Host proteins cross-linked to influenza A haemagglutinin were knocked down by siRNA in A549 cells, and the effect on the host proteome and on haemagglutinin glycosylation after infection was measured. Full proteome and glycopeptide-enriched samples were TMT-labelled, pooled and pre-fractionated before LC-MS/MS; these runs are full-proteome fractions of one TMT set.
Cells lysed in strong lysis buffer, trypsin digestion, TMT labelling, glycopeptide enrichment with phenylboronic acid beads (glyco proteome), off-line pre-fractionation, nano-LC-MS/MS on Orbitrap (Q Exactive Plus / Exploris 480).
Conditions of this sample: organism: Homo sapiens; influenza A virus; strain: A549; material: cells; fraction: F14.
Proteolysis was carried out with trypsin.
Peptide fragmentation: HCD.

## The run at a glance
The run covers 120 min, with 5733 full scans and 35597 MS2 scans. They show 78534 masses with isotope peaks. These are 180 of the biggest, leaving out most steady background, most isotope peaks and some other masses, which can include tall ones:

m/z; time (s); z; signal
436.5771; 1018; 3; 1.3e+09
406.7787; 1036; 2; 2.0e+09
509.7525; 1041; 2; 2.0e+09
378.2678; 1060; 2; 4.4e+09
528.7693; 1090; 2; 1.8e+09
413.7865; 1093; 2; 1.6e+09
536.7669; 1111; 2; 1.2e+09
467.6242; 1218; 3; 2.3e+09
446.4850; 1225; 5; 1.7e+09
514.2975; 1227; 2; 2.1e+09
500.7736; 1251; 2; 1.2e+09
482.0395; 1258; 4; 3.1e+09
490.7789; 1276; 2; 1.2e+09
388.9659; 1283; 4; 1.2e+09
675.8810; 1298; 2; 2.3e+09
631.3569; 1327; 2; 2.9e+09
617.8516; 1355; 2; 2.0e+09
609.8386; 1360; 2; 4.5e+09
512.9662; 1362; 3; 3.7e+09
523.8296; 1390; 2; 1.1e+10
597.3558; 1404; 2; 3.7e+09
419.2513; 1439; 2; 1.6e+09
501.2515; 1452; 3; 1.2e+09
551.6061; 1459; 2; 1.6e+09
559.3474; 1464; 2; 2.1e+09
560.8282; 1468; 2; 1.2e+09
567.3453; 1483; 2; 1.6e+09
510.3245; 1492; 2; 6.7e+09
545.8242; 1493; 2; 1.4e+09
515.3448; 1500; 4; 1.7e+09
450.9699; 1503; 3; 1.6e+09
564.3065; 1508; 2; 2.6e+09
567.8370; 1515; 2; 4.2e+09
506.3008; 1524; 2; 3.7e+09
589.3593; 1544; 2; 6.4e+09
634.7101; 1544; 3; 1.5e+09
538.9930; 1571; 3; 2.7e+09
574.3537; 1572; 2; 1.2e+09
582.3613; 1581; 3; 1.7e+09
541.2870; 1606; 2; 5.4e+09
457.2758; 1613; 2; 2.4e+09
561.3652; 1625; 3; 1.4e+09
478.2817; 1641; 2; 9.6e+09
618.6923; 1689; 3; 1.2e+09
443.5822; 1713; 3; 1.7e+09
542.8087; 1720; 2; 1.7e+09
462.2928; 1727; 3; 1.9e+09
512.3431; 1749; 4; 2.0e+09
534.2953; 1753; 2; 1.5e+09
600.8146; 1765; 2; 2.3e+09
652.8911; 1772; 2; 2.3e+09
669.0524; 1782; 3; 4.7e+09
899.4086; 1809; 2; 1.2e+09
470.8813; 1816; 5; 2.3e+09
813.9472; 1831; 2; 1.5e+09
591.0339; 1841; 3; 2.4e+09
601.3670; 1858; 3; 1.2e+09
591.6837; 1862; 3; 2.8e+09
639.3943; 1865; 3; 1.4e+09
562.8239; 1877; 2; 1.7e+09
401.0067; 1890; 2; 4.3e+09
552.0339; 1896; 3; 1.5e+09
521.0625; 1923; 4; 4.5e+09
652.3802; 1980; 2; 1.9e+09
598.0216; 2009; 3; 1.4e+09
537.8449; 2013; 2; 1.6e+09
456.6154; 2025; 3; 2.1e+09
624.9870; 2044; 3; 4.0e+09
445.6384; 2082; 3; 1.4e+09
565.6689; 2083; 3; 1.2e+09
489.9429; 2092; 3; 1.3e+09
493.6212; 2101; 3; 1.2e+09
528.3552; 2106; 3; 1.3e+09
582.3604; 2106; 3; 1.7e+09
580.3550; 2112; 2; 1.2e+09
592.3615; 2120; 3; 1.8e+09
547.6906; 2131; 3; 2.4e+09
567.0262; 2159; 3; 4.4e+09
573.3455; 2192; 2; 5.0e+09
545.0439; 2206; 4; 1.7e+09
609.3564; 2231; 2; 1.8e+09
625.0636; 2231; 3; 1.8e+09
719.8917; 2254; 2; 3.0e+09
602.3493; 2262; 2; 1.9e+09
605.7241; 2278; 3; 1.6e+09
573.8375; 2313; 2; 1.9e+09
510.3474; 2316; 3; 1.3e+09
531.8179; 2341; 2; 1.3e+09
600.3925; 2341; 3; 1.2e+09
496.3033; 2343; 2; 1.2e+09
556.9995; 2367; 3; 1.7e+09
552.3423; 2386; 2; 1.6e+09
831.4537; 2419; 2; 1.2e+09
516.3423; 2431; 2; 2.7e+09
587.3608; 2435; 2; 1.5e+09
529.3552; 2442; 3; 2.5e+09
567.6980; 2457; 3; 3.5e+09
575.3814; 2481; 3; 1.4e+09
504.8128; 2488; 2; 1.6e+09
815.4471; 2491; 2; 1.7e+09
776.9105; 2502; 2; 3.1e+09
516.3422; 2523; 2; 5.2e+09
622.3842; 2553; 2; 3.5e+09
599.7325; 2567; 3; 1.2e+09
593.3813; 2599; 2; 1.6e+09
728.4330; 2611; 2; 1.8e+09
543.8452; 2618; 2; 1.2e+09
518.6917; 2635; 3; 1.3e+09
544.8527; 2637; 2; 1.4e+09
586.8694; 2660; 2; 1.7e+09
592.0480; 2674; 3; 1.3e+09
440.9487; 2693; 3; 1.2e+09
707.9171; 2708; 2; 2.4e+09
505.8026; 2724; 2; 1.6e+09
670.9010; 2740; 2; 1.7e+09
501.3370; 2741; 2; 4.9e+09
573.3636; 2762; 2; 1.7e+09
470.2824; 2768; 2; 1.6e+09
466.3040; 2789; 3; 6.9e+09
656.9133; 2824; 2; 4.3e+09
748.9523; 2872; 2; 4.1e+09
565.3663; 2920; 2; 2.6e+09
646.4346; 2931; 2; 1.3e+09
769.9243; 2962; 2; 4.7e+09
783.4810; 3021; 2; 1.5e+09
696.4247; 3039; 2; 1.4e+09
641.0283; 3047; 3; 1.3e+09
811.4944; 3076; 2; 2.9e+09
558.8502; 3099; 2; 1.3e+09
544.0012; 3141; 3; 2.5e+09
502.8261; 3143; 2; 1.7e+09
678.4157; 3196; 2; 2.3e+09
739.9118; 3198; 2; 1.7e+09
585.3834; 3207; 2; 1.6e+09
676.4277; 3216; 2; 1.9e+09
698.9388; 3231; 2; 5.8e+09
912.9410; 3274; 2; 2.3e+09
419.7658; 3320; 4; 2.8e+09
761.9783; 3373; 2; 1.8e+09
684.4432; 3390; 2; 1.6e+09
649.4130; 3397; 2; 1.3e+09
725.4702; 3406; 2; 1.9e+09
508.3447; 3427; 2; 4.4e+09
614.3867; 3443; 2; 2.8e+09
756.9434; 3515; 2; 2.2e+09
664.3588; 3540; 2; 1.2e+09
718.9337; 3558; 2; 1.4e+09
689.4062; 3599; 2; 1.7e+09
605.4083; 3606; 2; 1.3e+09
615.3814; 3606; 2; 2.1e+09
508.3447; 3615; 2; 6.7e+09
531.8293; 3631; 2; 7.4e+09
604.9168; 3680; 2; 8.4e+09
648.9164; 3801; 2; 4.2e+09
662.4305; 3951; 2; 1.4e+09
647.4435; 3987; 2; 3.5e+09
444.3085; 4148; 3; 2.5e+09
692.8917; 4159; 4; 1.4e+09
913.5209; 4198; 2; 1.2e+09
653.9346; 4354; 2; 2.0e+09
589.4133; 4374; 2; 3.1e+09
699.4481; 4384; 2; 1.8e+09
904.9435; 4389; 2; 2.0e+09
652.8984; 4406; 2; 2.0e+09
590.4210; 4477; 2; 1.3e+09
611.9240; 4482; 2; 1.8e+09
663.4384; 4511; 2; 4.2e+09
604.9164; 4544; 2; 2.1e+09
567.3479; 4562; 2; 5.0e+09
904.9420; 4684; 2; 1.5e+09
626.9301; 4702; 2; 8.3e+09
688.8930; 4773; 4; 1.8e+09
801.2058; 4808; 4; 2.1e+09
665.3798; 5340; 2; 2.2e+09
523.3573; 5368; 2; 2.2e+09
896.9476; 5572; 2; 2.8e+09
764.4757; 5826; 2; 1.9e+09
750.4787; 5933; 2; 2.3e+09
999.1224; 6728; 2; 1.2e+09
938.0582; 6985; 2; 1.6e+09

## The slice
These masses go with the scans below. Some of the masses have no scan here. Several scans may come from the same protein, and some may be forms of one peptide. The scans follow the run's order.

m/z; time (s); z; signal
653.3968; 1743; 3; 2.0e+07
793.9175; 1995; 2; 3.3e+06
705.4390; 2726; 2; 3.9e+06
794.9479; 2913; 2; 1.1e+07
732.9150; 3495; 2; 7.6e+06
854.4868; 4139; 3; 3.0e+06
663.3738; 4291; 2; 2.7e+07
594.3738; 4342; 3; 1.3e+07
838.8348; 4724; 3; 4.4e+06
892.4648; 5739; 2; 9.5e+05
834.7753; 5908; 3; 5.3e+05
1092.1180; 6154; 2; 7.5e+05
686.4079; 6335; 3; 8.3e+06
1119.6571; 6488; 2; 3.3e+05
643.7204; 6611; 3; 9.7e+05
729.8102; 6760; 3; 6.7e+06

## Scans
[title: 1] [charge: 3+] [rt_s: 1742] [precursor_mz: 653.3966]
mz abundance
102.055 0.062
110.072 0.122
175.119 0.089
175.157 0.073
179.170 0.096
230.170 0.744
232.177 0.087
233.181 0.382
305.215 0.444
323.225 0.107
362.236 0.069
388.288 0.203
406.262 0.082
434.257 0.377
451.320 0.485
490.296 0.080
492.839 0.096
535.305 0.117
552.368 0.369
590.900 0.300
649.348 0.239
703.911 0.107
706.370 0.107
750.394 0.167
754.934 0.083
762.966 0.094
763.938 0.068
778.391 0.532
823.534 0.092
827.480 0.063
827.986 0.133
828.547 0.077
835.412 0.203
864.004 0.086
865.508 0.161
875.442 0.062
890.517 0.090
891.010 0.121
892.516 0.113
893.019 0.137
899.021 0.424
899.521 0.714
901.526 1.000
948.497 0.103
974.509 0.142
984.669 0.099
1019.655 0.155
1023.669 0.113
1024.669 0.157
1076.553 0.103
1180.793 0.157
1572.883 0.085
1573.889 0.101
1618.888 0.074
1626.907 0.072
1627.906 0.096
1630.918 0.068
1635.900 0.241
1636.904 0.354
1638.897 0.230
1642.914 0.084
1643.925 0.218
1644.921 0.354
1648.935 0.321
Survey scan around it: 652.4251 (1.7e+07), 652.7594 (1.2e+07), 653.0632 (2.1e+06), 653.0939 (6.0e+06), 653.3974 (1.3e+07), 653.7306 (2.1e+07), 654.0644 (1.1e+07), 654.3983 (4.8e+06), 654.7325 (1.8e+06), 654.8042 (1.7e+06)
Rank 1: [TMTpro]-ETNEPVK[TMTpro]TK[TMTpro], probability 99%
Source protein: X-ray repair cross-complementing protein 6 (XRCC6, P12956)
Marked peaks: 102.055 is Imm-E | 305.215 is cleaved tag | 406.262 is a(1) | 434.257 is b(1) | 451.320 is y(1) | 492.839 is y(3)++ | 535.305 is b(2) | 552.368 is y(2) | 590.900 is y(5)++ | 649.348 is b(3) | 703.911 is b(7)++ | 750.394 is a(4) | 762.966 is y(8)++ | 778.391 is b(4) | 875.442 is b(5) | 974.509 is b(6) | 984.669 is y(3) | 1180.793 is y(5)

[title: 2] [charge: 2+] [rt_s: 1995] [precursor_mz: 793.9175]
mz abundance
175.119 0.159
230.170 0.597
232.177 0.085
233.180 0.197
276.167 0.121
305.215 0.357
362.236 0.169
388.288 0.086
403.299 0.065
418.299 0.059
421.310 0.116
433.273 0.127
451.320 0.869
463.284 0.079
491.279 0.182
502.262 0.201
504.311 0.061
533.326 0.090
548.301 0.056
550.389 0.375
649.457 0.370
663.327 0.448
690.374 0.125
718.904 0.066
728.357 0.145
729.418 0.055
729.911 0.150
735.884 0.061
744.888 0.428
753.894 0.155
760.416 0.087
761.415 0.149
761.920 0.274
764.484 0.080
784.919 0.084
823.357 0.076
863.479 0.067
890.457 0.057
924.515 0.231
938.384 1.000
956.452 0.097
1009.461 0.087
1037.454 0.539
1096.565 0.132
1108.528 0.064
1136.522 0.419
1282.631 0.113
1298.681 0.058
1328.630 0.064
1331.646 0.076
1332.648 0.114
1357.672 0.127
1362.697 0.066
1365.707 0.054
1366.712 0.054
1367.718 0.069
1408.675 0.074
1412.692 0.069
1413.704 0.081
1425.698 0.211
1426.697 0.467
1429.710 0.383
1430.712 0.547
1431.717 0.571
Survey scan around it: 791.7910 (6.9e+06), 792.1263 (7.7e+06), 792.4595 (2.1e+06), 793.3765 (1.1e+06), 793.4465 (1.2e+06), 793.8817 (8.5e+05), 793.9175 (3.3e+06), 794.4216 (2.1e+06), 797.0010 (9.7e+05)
Rank 1: [TMTpro]-GEGDC[Carbamidomethyl]DVVK[TMTpro], probability 90%
Source protein: S-adenosyl-L-methionine-dependent tRNA 4-demethylwyosine synthase TYW1B (TYW1B, Q6NUM6) (or a close relative)
Marked peaks: 305.215 is cleaved tag | 362.236 is b(1) | 451.320 is y(1) | 463.284 is a(2) | 491.279 is b(2) | 548.301 is b(3) | 550.389 is y(2) | 649.457 is y(3) | 663.327 is b(4) | 764.484 is y(4) | 784.919 is p-H2O++ | 823.357 is b(5) | 924.515 is y(5) | 938.384 is b(6) | 1009.461 is a(7) | 1037.454 is b(7) | 1096.565 is y(7) | 1108.528 is a(8) | 1136.522 is b(8)

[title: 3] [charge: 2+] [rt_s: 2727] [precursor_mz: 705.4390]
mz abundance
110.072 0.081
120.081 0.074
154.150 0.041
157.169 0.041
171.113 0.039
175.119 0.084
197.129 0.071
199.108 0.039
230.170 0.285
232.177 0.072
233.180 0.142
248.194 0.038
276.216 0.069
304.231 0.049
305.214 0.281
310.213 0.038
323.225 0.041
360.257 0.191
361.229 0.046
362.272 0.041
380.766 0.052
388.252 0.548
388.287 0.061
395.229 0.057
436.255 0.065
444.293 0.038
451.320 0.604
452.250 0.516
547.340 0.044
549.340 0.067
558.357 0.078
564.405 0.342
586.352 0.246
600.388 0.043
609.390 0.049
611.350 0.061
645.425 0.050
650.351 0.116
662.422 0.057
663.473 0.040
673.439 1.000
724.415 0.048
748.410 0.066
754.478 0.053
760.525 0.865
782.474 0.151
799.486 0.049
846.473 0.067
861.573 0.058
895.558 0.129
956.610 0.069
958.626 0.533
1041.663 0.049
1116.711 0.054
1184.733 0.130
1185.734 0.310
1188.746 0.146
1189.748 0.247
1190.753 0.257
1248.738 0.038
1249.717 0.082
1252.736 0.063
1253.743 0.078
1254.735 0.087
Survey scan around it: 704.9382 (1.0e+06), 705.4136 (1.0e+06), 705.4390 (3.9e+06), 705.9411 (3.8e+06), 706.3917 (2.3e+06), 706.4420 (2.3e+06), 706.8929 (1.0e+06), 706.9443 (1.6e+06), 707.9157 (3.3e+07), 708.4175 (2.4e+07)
Rank 1: [TMTpro]-M[Oxidation]PTPVIK[TMTpro], probability 99%
Source protein: Fumarate hydratase, mitochondrial (FH, P07954)
Marked peaks: 305.214 is cleaved tag | 310.213 is internal PVI | 380.766 is y(4)++ | 395.229 is internal PTPV | 451.320 is y(1) | 452.250 is b(1) | 564.405 is y(2) | 586.352 is b(3)-CH4SO | 650.351 is b(3) | 663.473 is y(3) | 673.439 is p-CH4SO++ | 760.525 is y(4) | 782.474 is b(5)-CH4SO | 846.473 is b(5) | 861.573 is y(5) | 895.558 is b(6)-CH4SO | 958.626 is y(6)

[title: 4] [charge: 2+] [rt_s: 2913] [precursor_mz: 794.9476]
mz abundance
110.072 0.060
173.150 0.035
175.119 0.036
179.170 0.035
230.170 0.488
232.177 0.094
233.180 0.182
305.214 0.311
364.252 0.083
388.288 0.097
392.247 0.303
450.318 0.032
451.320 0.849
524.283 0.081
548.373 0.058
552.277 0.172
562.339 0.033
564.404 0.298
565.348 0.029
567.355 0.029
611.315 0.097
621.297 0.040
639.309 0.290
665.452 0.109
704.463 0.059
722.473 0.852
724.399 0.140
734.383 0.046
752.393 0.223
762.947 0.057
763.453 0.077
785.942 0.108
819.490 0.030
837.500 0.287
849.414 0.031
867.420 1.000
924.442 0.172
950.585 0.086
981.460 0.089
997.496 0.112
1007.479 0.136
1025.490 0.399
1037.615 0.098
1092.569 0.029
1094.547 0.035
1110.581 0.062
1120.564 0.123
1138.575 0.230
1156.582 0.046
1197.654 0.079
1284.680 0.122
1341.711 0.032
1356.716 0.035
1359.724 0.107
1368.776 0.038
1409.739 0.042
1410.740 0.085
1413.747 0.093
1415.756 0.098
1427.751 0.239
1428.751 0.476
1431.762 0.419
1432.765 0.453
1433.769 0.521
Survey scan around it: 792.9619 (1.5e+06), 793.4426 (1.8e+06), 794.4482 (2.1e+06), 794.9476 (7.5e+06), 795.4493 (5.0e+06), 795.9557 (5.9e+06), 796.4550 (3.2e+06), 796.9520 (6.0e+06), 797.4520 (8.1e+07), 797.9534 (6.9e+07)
Rank 1: [TMTpro]-SC[Carbamidomethyl]SLDGTIK[TMTpro], probability 99%
Source protein: WD repeat-containing protein 75 (WDR75, Q8IWA0)
Marked peaks: 305.214 is cleaved tag | 364.252 is a(1) | 392.247 is b(1) | 451.320 is y(1) | 524.283 is a(2) | 552.277 is b(2) | 564.404 is y(2) | 611.315 is a(3) | 621.297 is b(3)-H2O | 639.309 is b(3) | 665.452 is y(3) | 704.463 is y(4)-H2O | 722.473 is y(4) | 724.399 is a(4) | 734.383 is b(4)-H2O | 752.393 is b(4) | 785.942 is p-H2O++ | 819.490 is y(5)-H2O | 837.500 is y(5) | 849.414 is b(5)-H2O | 867.420 is b(5) | 924.442 is b(6) | 950.585 is y(6) | 997.496 is a(7) | 1007.479 is b(7)-H2O | 1025.490 is b(7) | 1037.615 is y(7) | 1110.581 is a(8) | 1120.564 is b(8)-H2O | 1138.575 is b(8) | 1197.654 is y(8)

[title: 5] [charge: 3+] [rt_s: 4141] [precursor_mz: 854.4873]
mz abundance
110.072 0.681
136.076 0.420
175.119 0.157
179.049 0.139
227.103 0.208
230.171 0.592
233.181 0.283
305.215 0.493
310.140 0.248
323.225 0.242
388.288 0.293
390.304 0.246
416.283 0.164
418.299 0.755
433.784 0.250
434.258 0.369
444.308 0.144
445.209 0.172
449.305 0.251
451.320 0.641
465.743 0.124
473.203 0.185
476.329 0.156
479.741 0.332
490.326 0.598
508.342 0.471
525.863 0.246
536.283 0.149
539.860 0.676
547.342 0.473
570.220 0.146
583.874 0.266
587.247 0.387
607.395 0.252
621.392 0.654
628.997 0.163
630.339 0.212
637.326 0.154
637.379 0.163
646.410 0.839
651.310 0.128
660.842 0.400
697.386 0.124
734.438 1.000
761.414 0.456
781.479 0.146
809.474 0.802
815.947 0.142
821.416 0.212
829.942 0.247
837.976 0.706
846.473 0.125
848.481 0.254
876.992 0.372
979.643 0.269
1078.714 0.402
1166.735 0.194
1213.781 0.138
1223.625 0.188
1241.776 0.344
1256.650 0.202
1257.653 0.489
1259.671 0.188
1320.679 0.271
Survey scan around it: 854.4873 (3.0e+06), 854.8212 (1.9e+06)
Rank 1: [TMTpro]-K[TMTpro]ELVYPPDYNPEGK[TMTpro], probability 98%
Source protein: X-ray repair cross-complementing protein 6 (XRCC6, P12956)
Marked peaks: 136.076 is Imm-Y | 305.215 is cleaved tag | 310.140 is internal PPD | 433.784 is b(2)++ | 451.320 is y(1) | 473.203 is internal YPPD | 490.326 is b(3)++ | 508.342 is y(2) | 539.860 is b(4)++ | 587.247 is internal PPDYN | 621.392 is b(5)++ | 637.379 is y(3) | 660.842 is y(9)++ | 734.438 is y(4) | 848.481 is y(5) | 979.643 is b(3) | 1078.714 is b(4) | 1213.781 is a(5) | 1223.625 is y(8) | 1241.776 is b(5) | 1320.679 is y(9)

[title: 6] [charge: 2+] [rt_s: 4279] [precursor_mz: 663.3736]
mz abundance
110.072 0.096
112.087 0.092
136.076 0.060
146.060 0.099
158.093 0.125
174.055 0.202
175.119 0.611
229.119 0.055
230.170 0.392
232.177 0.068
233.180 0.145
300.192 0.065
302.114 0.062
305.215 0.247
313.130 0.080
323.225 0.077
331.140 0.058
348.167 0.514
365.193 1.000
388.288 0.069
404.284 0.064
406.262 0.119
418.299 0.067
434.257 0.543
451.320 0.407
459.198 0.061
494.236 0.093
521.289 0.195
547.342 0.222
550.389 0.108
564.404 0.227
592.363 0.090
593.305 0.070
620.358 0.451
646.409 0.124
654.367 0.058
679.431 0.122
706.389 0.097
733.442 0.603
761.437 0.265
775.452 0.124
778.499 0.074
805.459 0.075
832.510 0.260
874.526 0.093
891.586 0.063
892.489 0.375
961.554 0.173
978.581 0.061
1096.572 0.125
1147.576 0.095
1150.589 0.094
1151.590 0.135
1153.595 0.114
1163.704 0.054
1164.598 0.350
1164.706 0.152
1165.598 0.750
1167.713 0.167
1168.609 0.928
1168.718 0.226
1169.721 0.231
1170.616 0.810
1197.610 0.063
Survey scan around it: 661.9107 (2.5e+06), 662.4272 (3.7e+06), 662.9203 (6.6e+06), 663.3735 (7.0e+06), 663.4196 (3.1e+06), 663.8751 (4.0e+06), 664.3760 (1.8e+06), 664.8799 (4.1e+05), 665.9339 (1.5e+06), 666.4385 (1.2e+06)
Rank 1: [TMTpro]-ESVLVEW[Trp->Kynurenin]R, probability 90%
Source protein: WD repeat-containing protein 75 (WDR75, Q8IWA0)
Marked peaks: 112.087 is Imm-R-NH3 | 158.093 is y(1)-NH3 | 175.119 is y(1) | 300.192 is internal SVL | 305.215 is cleaved tag | 348.167 is y(2)-NH3 | 365.193 is y(2) | 406.262 is a(1) | 434.257 is b(1) | 494.236 is y(3) | 521.289 is b(2) | 592.363 is a(3) | 593.305 is y(4) | 620.358 is b(3) | 654.367 is p-H2O++ | 706.389 is y(5) | 733.442 is b(4) | 805.459 is y(6) | 832.510 is b(5) | 892.489 is y(7) | 961.554 is b(6)

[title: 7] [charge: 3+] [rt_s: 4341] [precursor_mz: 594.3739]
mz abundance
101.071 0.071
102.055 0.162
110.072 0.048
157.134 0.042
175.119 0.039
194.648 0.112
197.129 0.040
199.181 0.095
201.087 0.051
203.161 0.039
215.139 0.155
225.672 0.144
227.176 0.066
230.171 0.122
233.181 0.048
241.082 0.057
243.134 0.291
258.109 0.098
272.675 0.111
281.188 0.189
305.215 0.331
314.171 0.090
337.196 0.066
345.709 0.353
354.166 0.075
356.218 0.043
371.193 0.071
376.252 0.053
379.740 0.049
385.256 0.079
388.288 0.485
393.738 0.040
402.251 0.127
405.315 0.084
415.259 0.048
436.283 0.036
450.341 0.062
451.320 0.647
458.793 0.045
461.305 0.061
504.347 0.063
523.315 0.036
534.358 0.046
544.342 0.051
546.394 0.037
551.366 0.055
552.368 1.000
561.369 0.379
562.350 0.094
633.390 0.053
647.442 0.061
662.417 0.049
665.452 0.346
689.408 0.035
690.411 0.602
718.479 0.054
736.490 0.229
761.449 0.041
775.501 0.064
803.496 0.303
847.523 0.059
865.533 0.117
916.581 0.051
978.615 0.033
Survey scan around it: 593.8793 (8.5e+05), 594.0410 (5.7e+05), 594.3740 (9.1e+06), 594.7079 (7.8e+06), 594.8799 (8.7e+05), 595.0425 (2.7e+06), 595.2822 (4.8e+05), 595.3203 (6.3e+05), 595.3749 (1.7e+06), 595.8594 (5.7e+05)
Rank 1: K[TMTpro]QELLEALTK[TMTpro], probability 80% / [TMTpro]-KQELLEALTK[TMTpro], probability 15%
Same sequence; the site is what is uncertain.
Source protein: X-ray repair cross-complementing protein 6 (XRCC6, P12956)
Marked peaks under the best match: 101.071 is Imm-Q | 102.055 is Imm-E | 197.129 is internal LT-H2O | 199.181 is internal LL-CO | 201.087 is internal EA | 215.139 is internal LT | 227.176 is internal LL | 243.134 is internal EL | 258.109 is internal QE | 272.675 is b(2)-NH3++ | 281.188 is b(2)++ | 305.215 is cleaved tag | 314.171 is internal LEA | 337.196 is b(3)-NH3++ | 345.709 is b(3)++ | 356.218 is internal ELL | 371.193 is internal QEL | 393.738 is b(4)-NH3++ | 402.251 is b(4)++ | 405.315 is a(1) | 451.320 is y(1) | 458.793 is b(5)++ | 523.315 is b(6)++ | 534.358 is y(2)-H2O | 544.342 is b(2)-NH3 | 552.368 is y(2) | 561.369 is b(2) | 647.442 is y(3)-H2O | 662.417 is a(3) | 665.452 is y(3) | 690.411 is b(3) | 718.479 is y(4)-H2O | 736.490 is y(4) | 775.501 is a(4) | 803.496 is b(4) | 847.523 is y(5)-H2O | 865.533 is y(5) | 916.581 is b(5) | 978.615 is y(6)

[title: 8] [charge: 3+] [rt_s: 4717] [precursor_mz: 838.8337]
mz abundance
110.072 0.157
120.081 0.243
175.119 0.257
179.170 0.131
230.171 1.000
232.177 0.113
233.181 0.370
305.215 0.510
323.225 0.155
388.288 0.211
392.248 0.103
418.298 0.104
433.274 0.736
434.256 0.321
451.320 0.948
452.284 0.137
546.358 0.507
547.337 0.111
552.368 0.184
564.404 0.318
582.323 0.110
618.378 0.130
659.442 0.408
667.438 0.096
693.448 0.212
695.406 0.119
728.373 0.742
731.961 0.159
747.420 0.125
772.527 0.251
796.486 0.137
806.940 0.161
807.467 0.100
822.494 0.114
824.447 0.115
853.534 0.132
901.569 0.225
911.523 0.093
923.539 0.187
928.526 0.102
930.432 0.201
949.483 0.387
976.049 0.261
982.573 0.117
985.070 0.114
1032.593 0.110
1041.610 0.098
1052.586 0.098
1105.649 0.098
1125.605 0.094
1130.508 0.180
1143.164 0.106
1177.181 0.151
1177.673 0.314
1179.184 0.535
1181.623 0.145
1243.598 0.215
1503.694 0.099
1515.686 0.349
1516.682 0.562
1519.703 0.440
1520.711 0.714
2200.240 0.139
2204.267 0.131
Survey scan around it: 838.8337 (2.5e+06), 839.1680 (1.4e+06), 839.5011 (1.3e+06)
Rank 1: [TMTpro]-QIILEK[TMTpro]EETEELK[TMTpro], probability 99%
Source protein: X-ray repair cross-complementing protein 6 (XRCC6, P12956)
Marked peaks: 305.215 is cleaved tag | 433.274 is b(1) | 451.320 is y(1) | 546.358 is b(2) | 564.404 is y(2) | 659.442 is b(3) | 667.438 is b(6)++ | 693.448 is y(3) | 731.961 is b(7)++ | 772.527 is b(4) | 796.486 is b(8)++ | 807.467 is y(8)++ | 822.494 is y(4) | 901.569 is b(5) | 911.523 is b(10)++ | 923.539 is y(5) | 928.526 is y(10)++ | 976.049 is b(11)++ | 985.070 is y(11)++ | 1032.593 is b(12)++ | 1041.610 is y(12)++ | 1052.586 is y(6) | 1181.623 is y(7)
Likely interfering peptide: [TMTpro]-ELAESDFASTFR/2 at m/z 838.93, with 175.119 is y(1) | 618.378 is b(3) | 728.373 is y(6) | 747.420 is b(4) | 930.432 is y(8) | 949.483 is b(6) | 1130.508 is y(10) | 1243.598 is y(11)

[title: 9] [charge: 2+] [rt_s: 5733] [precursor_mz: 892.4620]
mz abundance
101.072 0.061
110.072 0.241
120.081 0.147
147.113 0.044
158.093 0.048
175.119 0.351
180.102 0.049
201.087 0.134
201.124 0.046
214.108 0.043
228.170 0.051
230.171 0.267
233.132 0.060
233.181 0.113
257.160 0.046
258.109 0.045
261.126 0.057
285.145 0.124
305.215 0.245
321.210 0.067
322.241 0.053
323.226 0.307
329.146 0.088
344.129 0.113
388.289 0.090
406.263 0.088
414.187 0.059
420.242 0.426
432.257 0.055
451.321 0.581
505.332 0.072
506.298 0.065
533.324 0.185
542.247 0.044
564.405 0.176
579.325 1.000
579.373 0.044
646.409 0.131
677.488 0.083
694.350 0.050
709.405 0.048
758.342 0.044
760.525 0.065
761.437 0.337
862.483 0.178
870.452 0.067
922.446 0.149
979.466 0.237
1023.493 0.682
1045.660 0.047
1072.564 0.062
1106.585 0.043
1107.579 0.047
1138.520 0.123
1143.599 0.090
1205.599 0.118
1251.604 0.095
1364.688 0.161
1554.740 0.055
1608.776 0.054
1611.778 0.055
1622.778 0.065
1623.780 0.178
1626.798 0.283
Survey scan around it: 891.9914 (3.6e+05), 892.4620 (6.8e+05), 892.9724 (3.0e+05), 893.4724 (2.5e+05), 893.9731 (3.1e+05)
Rank 1: [TMTpro]-DIIDTPMDFGTVR, probability 99%
Source protein: Bromodomain and WD repeat-containing protein 1 (BRWD1, Q9NSI6)
Marked peaks: 120.081 is Imm-F | 158.093 is y(1)-NH3 | 175.119 is y(1) | 201.124 is internal TV | 257.160 is y(2)-NH3 | 305.215 is cleaved tag | 344.129 is internal PMD | 420.242 is b(1) | 432.257 is y(4) | 505.332 is a(2) | 533.324 is b(2) | 579.325 is y(5) | 646.409 is b(3) | 694.350 is y(6) | 761.437 is b(4) | 862.483 is b(5) | 922.446 is y(8) | 1023.493 is y(9) | 1072.564 is b(7)-H2O | 1138.520 is y(10) | 1205.599 is b(8) | 1251.604 is y(11) | 1364.688 is y(12)

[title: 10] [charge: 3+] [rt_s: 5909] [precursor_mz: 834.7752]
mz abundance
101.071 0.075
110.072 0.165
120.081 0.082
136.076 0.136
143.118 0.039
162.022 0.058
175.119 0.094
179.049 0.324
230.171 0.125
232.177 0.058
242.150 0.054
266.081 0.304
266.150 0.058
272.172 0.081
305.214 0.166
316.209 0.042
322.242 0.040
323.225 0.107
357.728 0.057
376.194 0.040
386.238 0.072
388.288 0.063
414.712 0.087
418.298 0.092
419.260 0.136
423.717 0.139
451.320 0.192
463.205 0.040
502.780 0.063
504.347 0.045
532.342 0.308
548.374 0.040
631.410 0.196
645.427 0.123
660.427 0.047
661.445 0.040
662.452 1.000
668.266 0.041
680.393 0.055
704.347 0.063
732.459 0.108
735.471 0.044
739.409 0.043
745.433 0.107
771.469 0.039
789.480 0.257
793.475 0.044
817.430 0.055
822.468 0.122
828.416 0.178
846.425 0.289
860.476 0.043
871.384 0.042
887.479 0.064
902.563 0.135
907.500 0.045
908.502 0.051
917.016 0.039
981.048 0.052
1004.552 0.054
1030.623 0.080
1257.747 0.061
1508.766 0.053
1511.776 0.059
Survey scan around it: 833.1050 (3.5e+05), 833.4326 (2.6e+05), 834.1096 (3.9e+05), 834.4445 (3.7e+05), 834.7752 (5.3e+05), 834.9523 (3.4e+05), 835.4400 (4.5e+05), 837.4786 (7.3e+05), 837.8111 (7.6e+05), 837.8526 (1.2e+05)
Rank 1: [TMTpro]-NLVTGIQLNPNNHLQLYSC[Carbamidomethyl], probability 99%
Source protein: WD repeat-containing protein 75 (WDR75, Q8IWA0)
Marked peaks: 101.071 is Imm-Q | 110.072 is Imm-H | 136.076 is Imm-Y | 179.049 is y(1) | 266.081 is y(2) | 305.214 is cleaved tag | 419.260 is b(1) | 463.205 is internal PNNH | 504.347 is a(2) | 532.342 is b(2) | 631.410 is b(3) | 704.347 is internal PNNHLQ | 732.459 is b(4) | 771.469 is b(5)-H2O | 789.480 is b(5) | 860.476 is b(13)++ | 902.563 is b(6) | 908.502 is b(14)-NH3++ | 917.016 is b(14)++ | 981.048 is b(15)++ | 1030.623 is b(7) | 1257.747 is b(9)

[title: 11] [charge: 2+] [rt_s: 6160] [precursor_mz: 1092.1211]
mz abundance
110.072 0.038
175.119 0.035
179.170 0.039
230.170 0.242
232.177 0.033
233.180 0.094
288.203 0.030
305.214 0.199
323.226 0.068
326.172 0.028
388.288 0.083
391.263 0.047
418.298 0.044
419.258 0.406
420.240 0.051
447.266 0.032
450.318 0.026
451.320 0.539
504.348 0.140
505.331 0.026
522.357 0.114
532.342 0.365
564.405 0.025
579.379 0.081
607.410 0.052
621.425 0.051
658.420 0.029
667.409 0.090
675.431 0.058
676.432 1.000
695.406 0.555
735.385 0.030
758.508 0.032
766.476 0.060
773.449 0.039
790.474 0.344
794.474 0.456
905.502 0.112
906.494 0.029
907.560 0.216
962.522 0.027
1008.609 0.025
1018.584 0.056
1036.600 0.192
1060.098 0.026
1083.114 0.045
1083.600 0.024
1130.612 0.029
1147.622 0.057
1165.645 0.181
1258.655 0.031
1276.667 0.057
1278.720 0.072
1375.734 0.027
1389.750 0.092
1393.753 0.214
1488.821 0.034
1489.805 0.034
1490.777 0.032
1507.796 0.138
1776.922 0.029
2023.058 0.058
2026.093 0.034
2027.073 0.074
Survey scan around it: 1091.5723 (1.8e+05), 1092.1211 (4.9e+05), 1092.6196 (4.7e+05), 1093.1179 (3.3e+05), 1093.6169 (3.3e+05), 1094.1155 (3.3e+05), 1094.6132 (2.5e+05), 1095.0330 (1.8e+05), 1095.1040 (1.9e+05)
Rank 1: [TMTpro]-NIYVLQ[Deamidated]ELDNPGAK[TMTpro], probability 99%
Source protein: X-ray repair cross-complementing protein 6 (XRCC6, P12956)
Marked peaks: 305.214 is cleaved tag | 391.263 is a(1) | 419.258 is b(1) | 451.320 is y(1) | 504.348 is a(2) | 505.331 is y(2)-NH3 | 522.357 is y(2) | 532.342 is b(2) | 579.379 is y(3) | 658.420 is y(4)-H2O | 667.409 is a(3) | 676.432 is y(4) | 695.406 is b(3) | 766.476 is a(4) | 773.449 is y(5)-NH3 | 790.474 is y(5) | 794.474 is b(4) | 905.502 is y(6) | 907.560 is b(5) | 1008.609 is a(6) | 1018.584 is y(7) | 1036.600 is b(6) | 1083.114 is p-H2O++ | 1083.600 is p-NH3++ | 1147.622 is y(8) | 1165.645 is b(7) | 1258.655 is y(9)-H2O | 1276.667 is y(9) | 1278.720 is b(8) | 1375.734 is b(9)-H2O | 1389.750 is y(10) | 1393.753 is b(9) | 1488.821 is y(11) | 1490.777 is b(10)-NH3 | 1507.796 is b(10)

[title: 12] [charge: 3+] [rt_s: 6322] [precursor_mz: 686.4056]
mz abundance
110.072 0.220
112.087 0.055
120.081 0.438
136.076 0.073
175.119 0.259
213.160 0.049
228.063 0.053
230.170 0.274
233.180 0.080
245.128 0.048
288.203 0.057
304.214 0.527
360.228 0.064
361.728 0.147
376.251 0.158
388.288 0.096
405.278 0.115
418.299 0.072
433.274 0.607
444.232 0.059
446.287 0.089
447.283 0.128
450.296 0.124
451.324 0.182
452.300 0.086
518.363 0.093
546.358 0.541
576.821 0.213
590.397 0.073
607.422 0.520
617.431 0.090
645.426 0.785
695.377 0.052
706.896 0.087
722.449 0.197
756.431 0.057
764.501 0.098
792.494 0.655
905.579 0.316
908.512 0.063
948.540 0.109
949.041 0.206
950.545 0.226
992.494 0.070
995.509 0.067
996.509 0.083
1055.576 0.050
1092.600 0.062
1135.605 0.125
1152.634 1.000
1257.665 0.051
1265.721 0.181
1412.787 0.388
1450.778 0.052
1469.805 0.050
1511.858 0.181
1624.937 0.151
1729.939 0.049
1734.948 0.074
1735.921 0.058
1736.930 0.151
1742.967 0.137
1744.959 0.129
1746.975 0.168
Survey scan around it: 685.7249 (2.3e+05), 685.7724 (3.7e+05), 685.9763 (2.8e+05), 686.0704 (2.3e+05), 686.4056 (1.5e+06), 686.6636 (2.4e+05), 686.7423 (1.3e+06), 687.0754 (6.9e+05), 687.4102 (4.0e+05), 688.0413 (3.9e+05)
Rank 1: [TMTpro]-QLVFLPFADDK[TMTpro]R, probability 99%
Source protein: X-ray repair cross-complementing protein 6 (XRCC6, P12956)
Marked peaks: 112.087 is Imm-R-NH3 | 120.081 is Imm-F | 175.119 is y(1) | 213.160 is internal LV | 245.128 is internal PF | 304.214 is y(2)++ | 360.228 is internal LVF | 361.728 is y(3)++ | 405.278 is a(1) | 433.274 is b(1) | 518.363 is a(2) | 546.358 is b(2) | 576.821 is y(7)++ | 590.397 is y(2)-NH3 | 607.422 is y(2) | 617.431 is a(3) | 645.426 is b(3) | 706.896 is y(9)++ | 722.449 is y(3) | 756.431 is y(10)++ | 764.501 is a(4) | 792.494 is b(4) | 905.579 is b(5) | 908.512 is y(5) | 1055.576 is y(6) | 1135.605 is y(7)-NH3 | 1152.634 is y(7) | 1265.721 is y(8) | 1412.787 is y(9) | 1450.778 is b(10) | 1511.858 is y(10) | 1624.937 is y(11)

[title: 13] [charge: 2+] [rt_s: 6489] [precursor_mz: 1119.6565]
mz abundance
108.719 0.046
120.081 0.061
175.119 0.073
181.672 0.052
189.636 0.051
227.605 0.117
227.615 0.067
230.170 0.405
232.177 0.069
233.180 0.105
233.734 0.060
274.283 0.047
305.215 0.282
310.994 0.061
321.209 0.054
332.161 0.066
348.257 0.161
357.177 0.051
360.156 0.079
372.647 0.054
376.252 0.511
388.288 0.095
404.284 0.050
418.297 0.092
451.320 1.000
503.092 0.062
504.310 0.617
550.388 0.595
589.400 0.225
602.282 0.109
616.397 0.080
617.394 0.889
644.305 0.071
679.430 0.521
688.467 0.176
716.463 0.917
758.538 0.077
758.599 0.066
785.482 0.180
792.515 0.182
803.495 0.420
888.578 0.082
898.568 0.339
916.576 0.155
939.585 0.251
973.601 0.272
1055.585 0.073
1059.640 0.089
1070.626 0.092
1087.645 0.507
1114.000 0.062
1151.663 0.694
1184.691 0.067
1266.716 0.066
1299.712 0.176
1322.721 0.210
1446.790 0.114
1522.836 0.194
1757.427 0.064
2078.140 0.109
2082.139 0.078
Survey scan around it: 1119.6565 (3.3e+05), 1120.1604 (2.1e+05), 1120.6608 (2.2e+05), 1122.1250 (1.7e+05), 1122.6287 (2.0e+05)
Rank 1: [TMTpro]-AQLVSLGNPDFIEVK[TMTpro], probability 99%
Source protein: S-adenosyl-L-methionine-dependent tRNA 4-demethylwyosine synthase TYW1B (TYW1B, Q6NUM6) (or a close relative)
Marked peaks: 120.081 is Imm-F | 305.215 is cleaved tag | 348.257 is a(1) | 360.156 is internal PDF | 376.252 is b(1) | 451.320 is y(1) | 504.310 is b(2) | 550.388 is y(2) | 589.400 is a(3) | 602.282 is internal PDFIE | 617.394 is b(3) | 679.430 is y(3) | 688.467 is a(4) | 716.463 is b(4) | 785.482 is b(5)-H2O | 792.515 is y(4) | 803.495 is b(5) | 888.578 is a(6) | 898.568 is b(6)-H2O | 916.576 is b(6) | 939.585 is y(5) | 973.601 is b(7) | 1070.626 is b(8)-NH3 | 1087.645 is b(8) | 1151.663 is y(7) | 1184.691 is b(9) | 1299.712 is b(10) | 1322.721 is y(9) | 1446.790 is b(11) | 1522.836 is y(11)

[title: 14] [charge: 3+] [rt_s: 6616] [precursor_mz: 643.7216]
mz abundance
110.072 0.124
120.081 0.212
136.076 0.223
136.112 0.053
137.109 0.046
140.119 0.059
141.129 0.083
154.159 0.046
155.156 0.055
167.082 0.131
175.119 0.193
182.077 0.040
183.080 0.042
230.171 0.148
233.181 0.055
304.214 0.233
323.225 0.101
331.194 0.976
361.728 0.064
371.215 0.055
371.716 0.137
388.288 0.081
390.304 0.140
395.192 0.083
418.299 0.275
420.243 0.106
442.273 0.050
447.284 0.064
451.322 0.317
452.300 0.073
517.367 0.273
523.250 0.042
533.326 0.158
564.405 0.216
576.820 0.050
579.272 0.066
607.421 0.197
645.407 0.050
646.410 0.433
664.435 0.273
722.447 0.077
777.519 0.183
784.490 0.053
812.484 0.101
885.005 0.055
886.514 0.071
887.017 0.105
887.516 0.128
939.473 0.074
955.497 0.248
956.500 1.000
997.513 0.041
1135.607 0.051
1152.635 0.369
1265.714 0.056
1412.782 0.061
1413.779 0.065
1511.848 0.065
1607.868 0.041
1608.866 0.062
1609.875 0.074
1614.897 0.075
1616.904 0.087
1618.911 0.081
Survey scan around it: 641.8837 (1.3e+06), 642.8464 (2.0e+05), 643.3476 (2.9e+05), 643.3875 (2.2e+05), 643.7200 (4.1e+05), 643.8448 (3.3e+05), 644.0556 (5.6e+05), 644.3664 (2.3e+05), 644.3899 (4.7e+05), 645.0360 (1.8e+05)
Against scan 12, this peptide measures about 128.05 Da lighter. Recurring here: scan 12's y(2)++, y(3), y(3)++, y(7), y(7)++, y(8), y(9) and y(10). Shifted by that mass: scan 12's b(2) to 418.299 (b(1) here), b(3) to 517.367 (b(2) here), b(4) to 664.435 (b(3) here), b(5) to 777.519 (b(4) here).
Rank 1: [TMTpro]-LVFLPFADDK[TMTpro]R, probability 99%
Source protein: X-ray repair cross-complementing protein 6 (XRCC6, P12956)
Marked peaks: 120.081 is Imm-F | 175.119 is y(1) | 304.214 is y(2)++ | 361.728 is y(3)++ | 390.304 is a(1) | 418.299 is b(1) | 517.367 is b(2) | 576.820 is y(7)++ | 607.421 is y(2) | 664.435 is b(3) | 722.447 is y(3) | 777.519 is b(4) | 1135.607 is y(7)-NH3 | 1152.635 is y(7) | 1265.714 is y(8) | 1412.782 is y(9) | 1413.779 is y(9) 13C | 1511.848 is y(10)

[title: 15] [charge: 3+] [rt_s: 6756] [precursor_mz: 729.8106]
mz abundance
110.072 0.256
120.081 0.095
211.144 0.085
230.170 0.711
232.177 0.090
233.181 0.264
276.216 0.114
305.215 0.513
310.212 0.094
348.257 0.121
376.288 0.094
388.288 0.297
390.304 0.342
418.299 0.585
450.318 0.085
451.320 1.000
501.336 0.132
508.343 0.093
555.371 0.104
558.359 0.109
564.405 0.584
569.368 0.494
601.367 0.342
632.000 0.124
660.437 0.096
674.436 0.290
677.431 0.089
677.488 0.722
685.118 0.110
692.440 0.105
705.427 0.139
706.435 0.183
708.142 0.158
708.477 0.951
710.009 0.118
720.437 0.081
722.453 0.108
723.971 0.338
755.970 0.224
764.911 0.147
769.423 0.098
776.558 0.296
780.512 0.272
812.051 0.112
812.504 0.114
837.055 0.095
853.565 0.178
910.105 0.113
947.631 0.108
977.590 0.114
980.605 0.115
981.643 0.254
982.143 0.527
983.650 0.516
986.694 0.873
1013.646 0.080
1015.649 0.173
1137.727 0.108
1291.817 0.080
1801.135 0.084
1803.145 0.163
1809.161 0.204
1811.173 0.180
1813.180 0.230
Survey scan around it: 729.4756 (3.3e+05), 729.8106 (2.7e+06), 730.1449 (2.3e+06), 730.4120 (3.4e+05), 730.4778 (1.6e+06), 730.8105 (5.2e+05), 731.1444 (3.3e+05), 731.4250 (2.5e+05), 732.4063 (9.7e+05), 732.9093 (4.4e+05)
Rank 1: [TMTpro]-LM[Oxidation]GFK[TMTpro]PLVLLK[TMTpro], probability 99%
Source protein: X-ray repair cross-complementing protein 6 (XRCC6, P12956)
Marked peaks: 120.081 is Imm-F | 305.215 is cleaved tag | 310.212 is internal PLV | 390.304 is a(1) | 418.299 is b(1) | 451.320 is y(1) | 501.336 is b(2)-CH4SO | 558.359 is b(3)-CH4SO | 564.405 is y(2) | 601.367 is b(5)++ | 677.431 is internal FK[TMTpro]P | 677.488 is y(3) | 705.427 is b(4)-CH4SO | 706.435 is b(7)++ | 708.477 is p-CH4SO+++ | 755.970 is b(8)++ | 769.423 is b(4) | 776.558 is y(4) | 812.051 is y(9)++ | 986.694 is y(6) | 1137.727 is b(5)-CH4SO

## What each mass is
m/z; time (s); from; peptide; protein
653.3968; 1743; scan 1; [TMTpro]-ETNEPVK[TMTpro]TK[TMTpro]; XRCC6
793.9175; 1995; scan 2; [TMTpro]-GEGDC[Carbamidomethyl]DVVK[TMTpro]; TYW1B (or a close relative)
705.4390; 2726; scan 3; [TMTpro]-M[Oxidation]PTPVIK[TMTpro]; FH
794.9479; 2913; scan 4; [TMTpro]-SC[Carbamidomethyl]SLDGTIK[TMTpro]; WDR75
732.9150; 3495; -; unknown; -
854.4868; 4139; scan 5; [TMTpro]-K[TMTpro]ELVYPPDYNPEGK[TMTpro]; XRCC6
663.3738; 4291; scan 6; [TMTpro]-ESVLVEW[Trp->Kynurenin]R; WDR75
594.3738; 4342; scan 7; K[TMTpro]QELLEALTK[TMTpro] (site uncertain); XRCC6
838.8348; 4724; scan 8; [TMTpro]-QIILEK[TMTpro]EETEELK[TMTpro]; XRCC6
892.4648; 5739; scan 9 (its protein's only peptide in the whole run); [TMTpro]-DIIDTPMDFGTVR; BRWD1 (rests on one peptide)
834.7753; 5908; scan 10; [TMTpro]-NLVTGIQLNPNNHLQLYSC[Carbamidomethyl]; WDR75
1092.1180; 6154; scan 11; [TMTpro]-NIYVLQ[Deamidated]ELDNPGAK[TMTpro]; XRCC6
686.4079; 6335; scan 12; [TMTpro]-QLVFLPFADDK[TMTpro]R; XRCC6
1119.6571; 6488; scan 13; [TMTpro]-AQLVSLGNPDFIEVK[TMTpro]; TYW1B (or a close relative)
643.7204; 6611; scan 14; [TMTpro]-LVFLPFADDK[TMTpro]R; XRCC6
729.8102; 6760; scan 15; [TMTpro]-LM[Oxidation]GFK[TMTpro]PLVLLK[TMTpro]; XRCC6

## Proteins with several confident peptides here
- Scans 1, 5, 7, 8, 11, 12, 14 and 15: 8 peptides of X-ray repair cross-complementing protein 6 (XRCC6, P12956). These scans cover residues 101-114, 291-299, 326-338, 347-357, 433-444, 526-539 and 596-605 of its 609 residues.
- Scans 2 and 13: 2 peptides of S-adenosyl-L-methionine-dependent tRNA 4-demethylwyosine synthase TYW1B (TYW1B, Q6NUM6). These scans cover residues 165-173 and 525-539 of its 668 residues. Each could also come from a close relative.
- Scans 4, 6 and 10: 3 peptides of WD repeat-containing protein 75 (WDR75, Q8IWA0). These scans cover residues 58-83 and 269-276 of its 830 residues.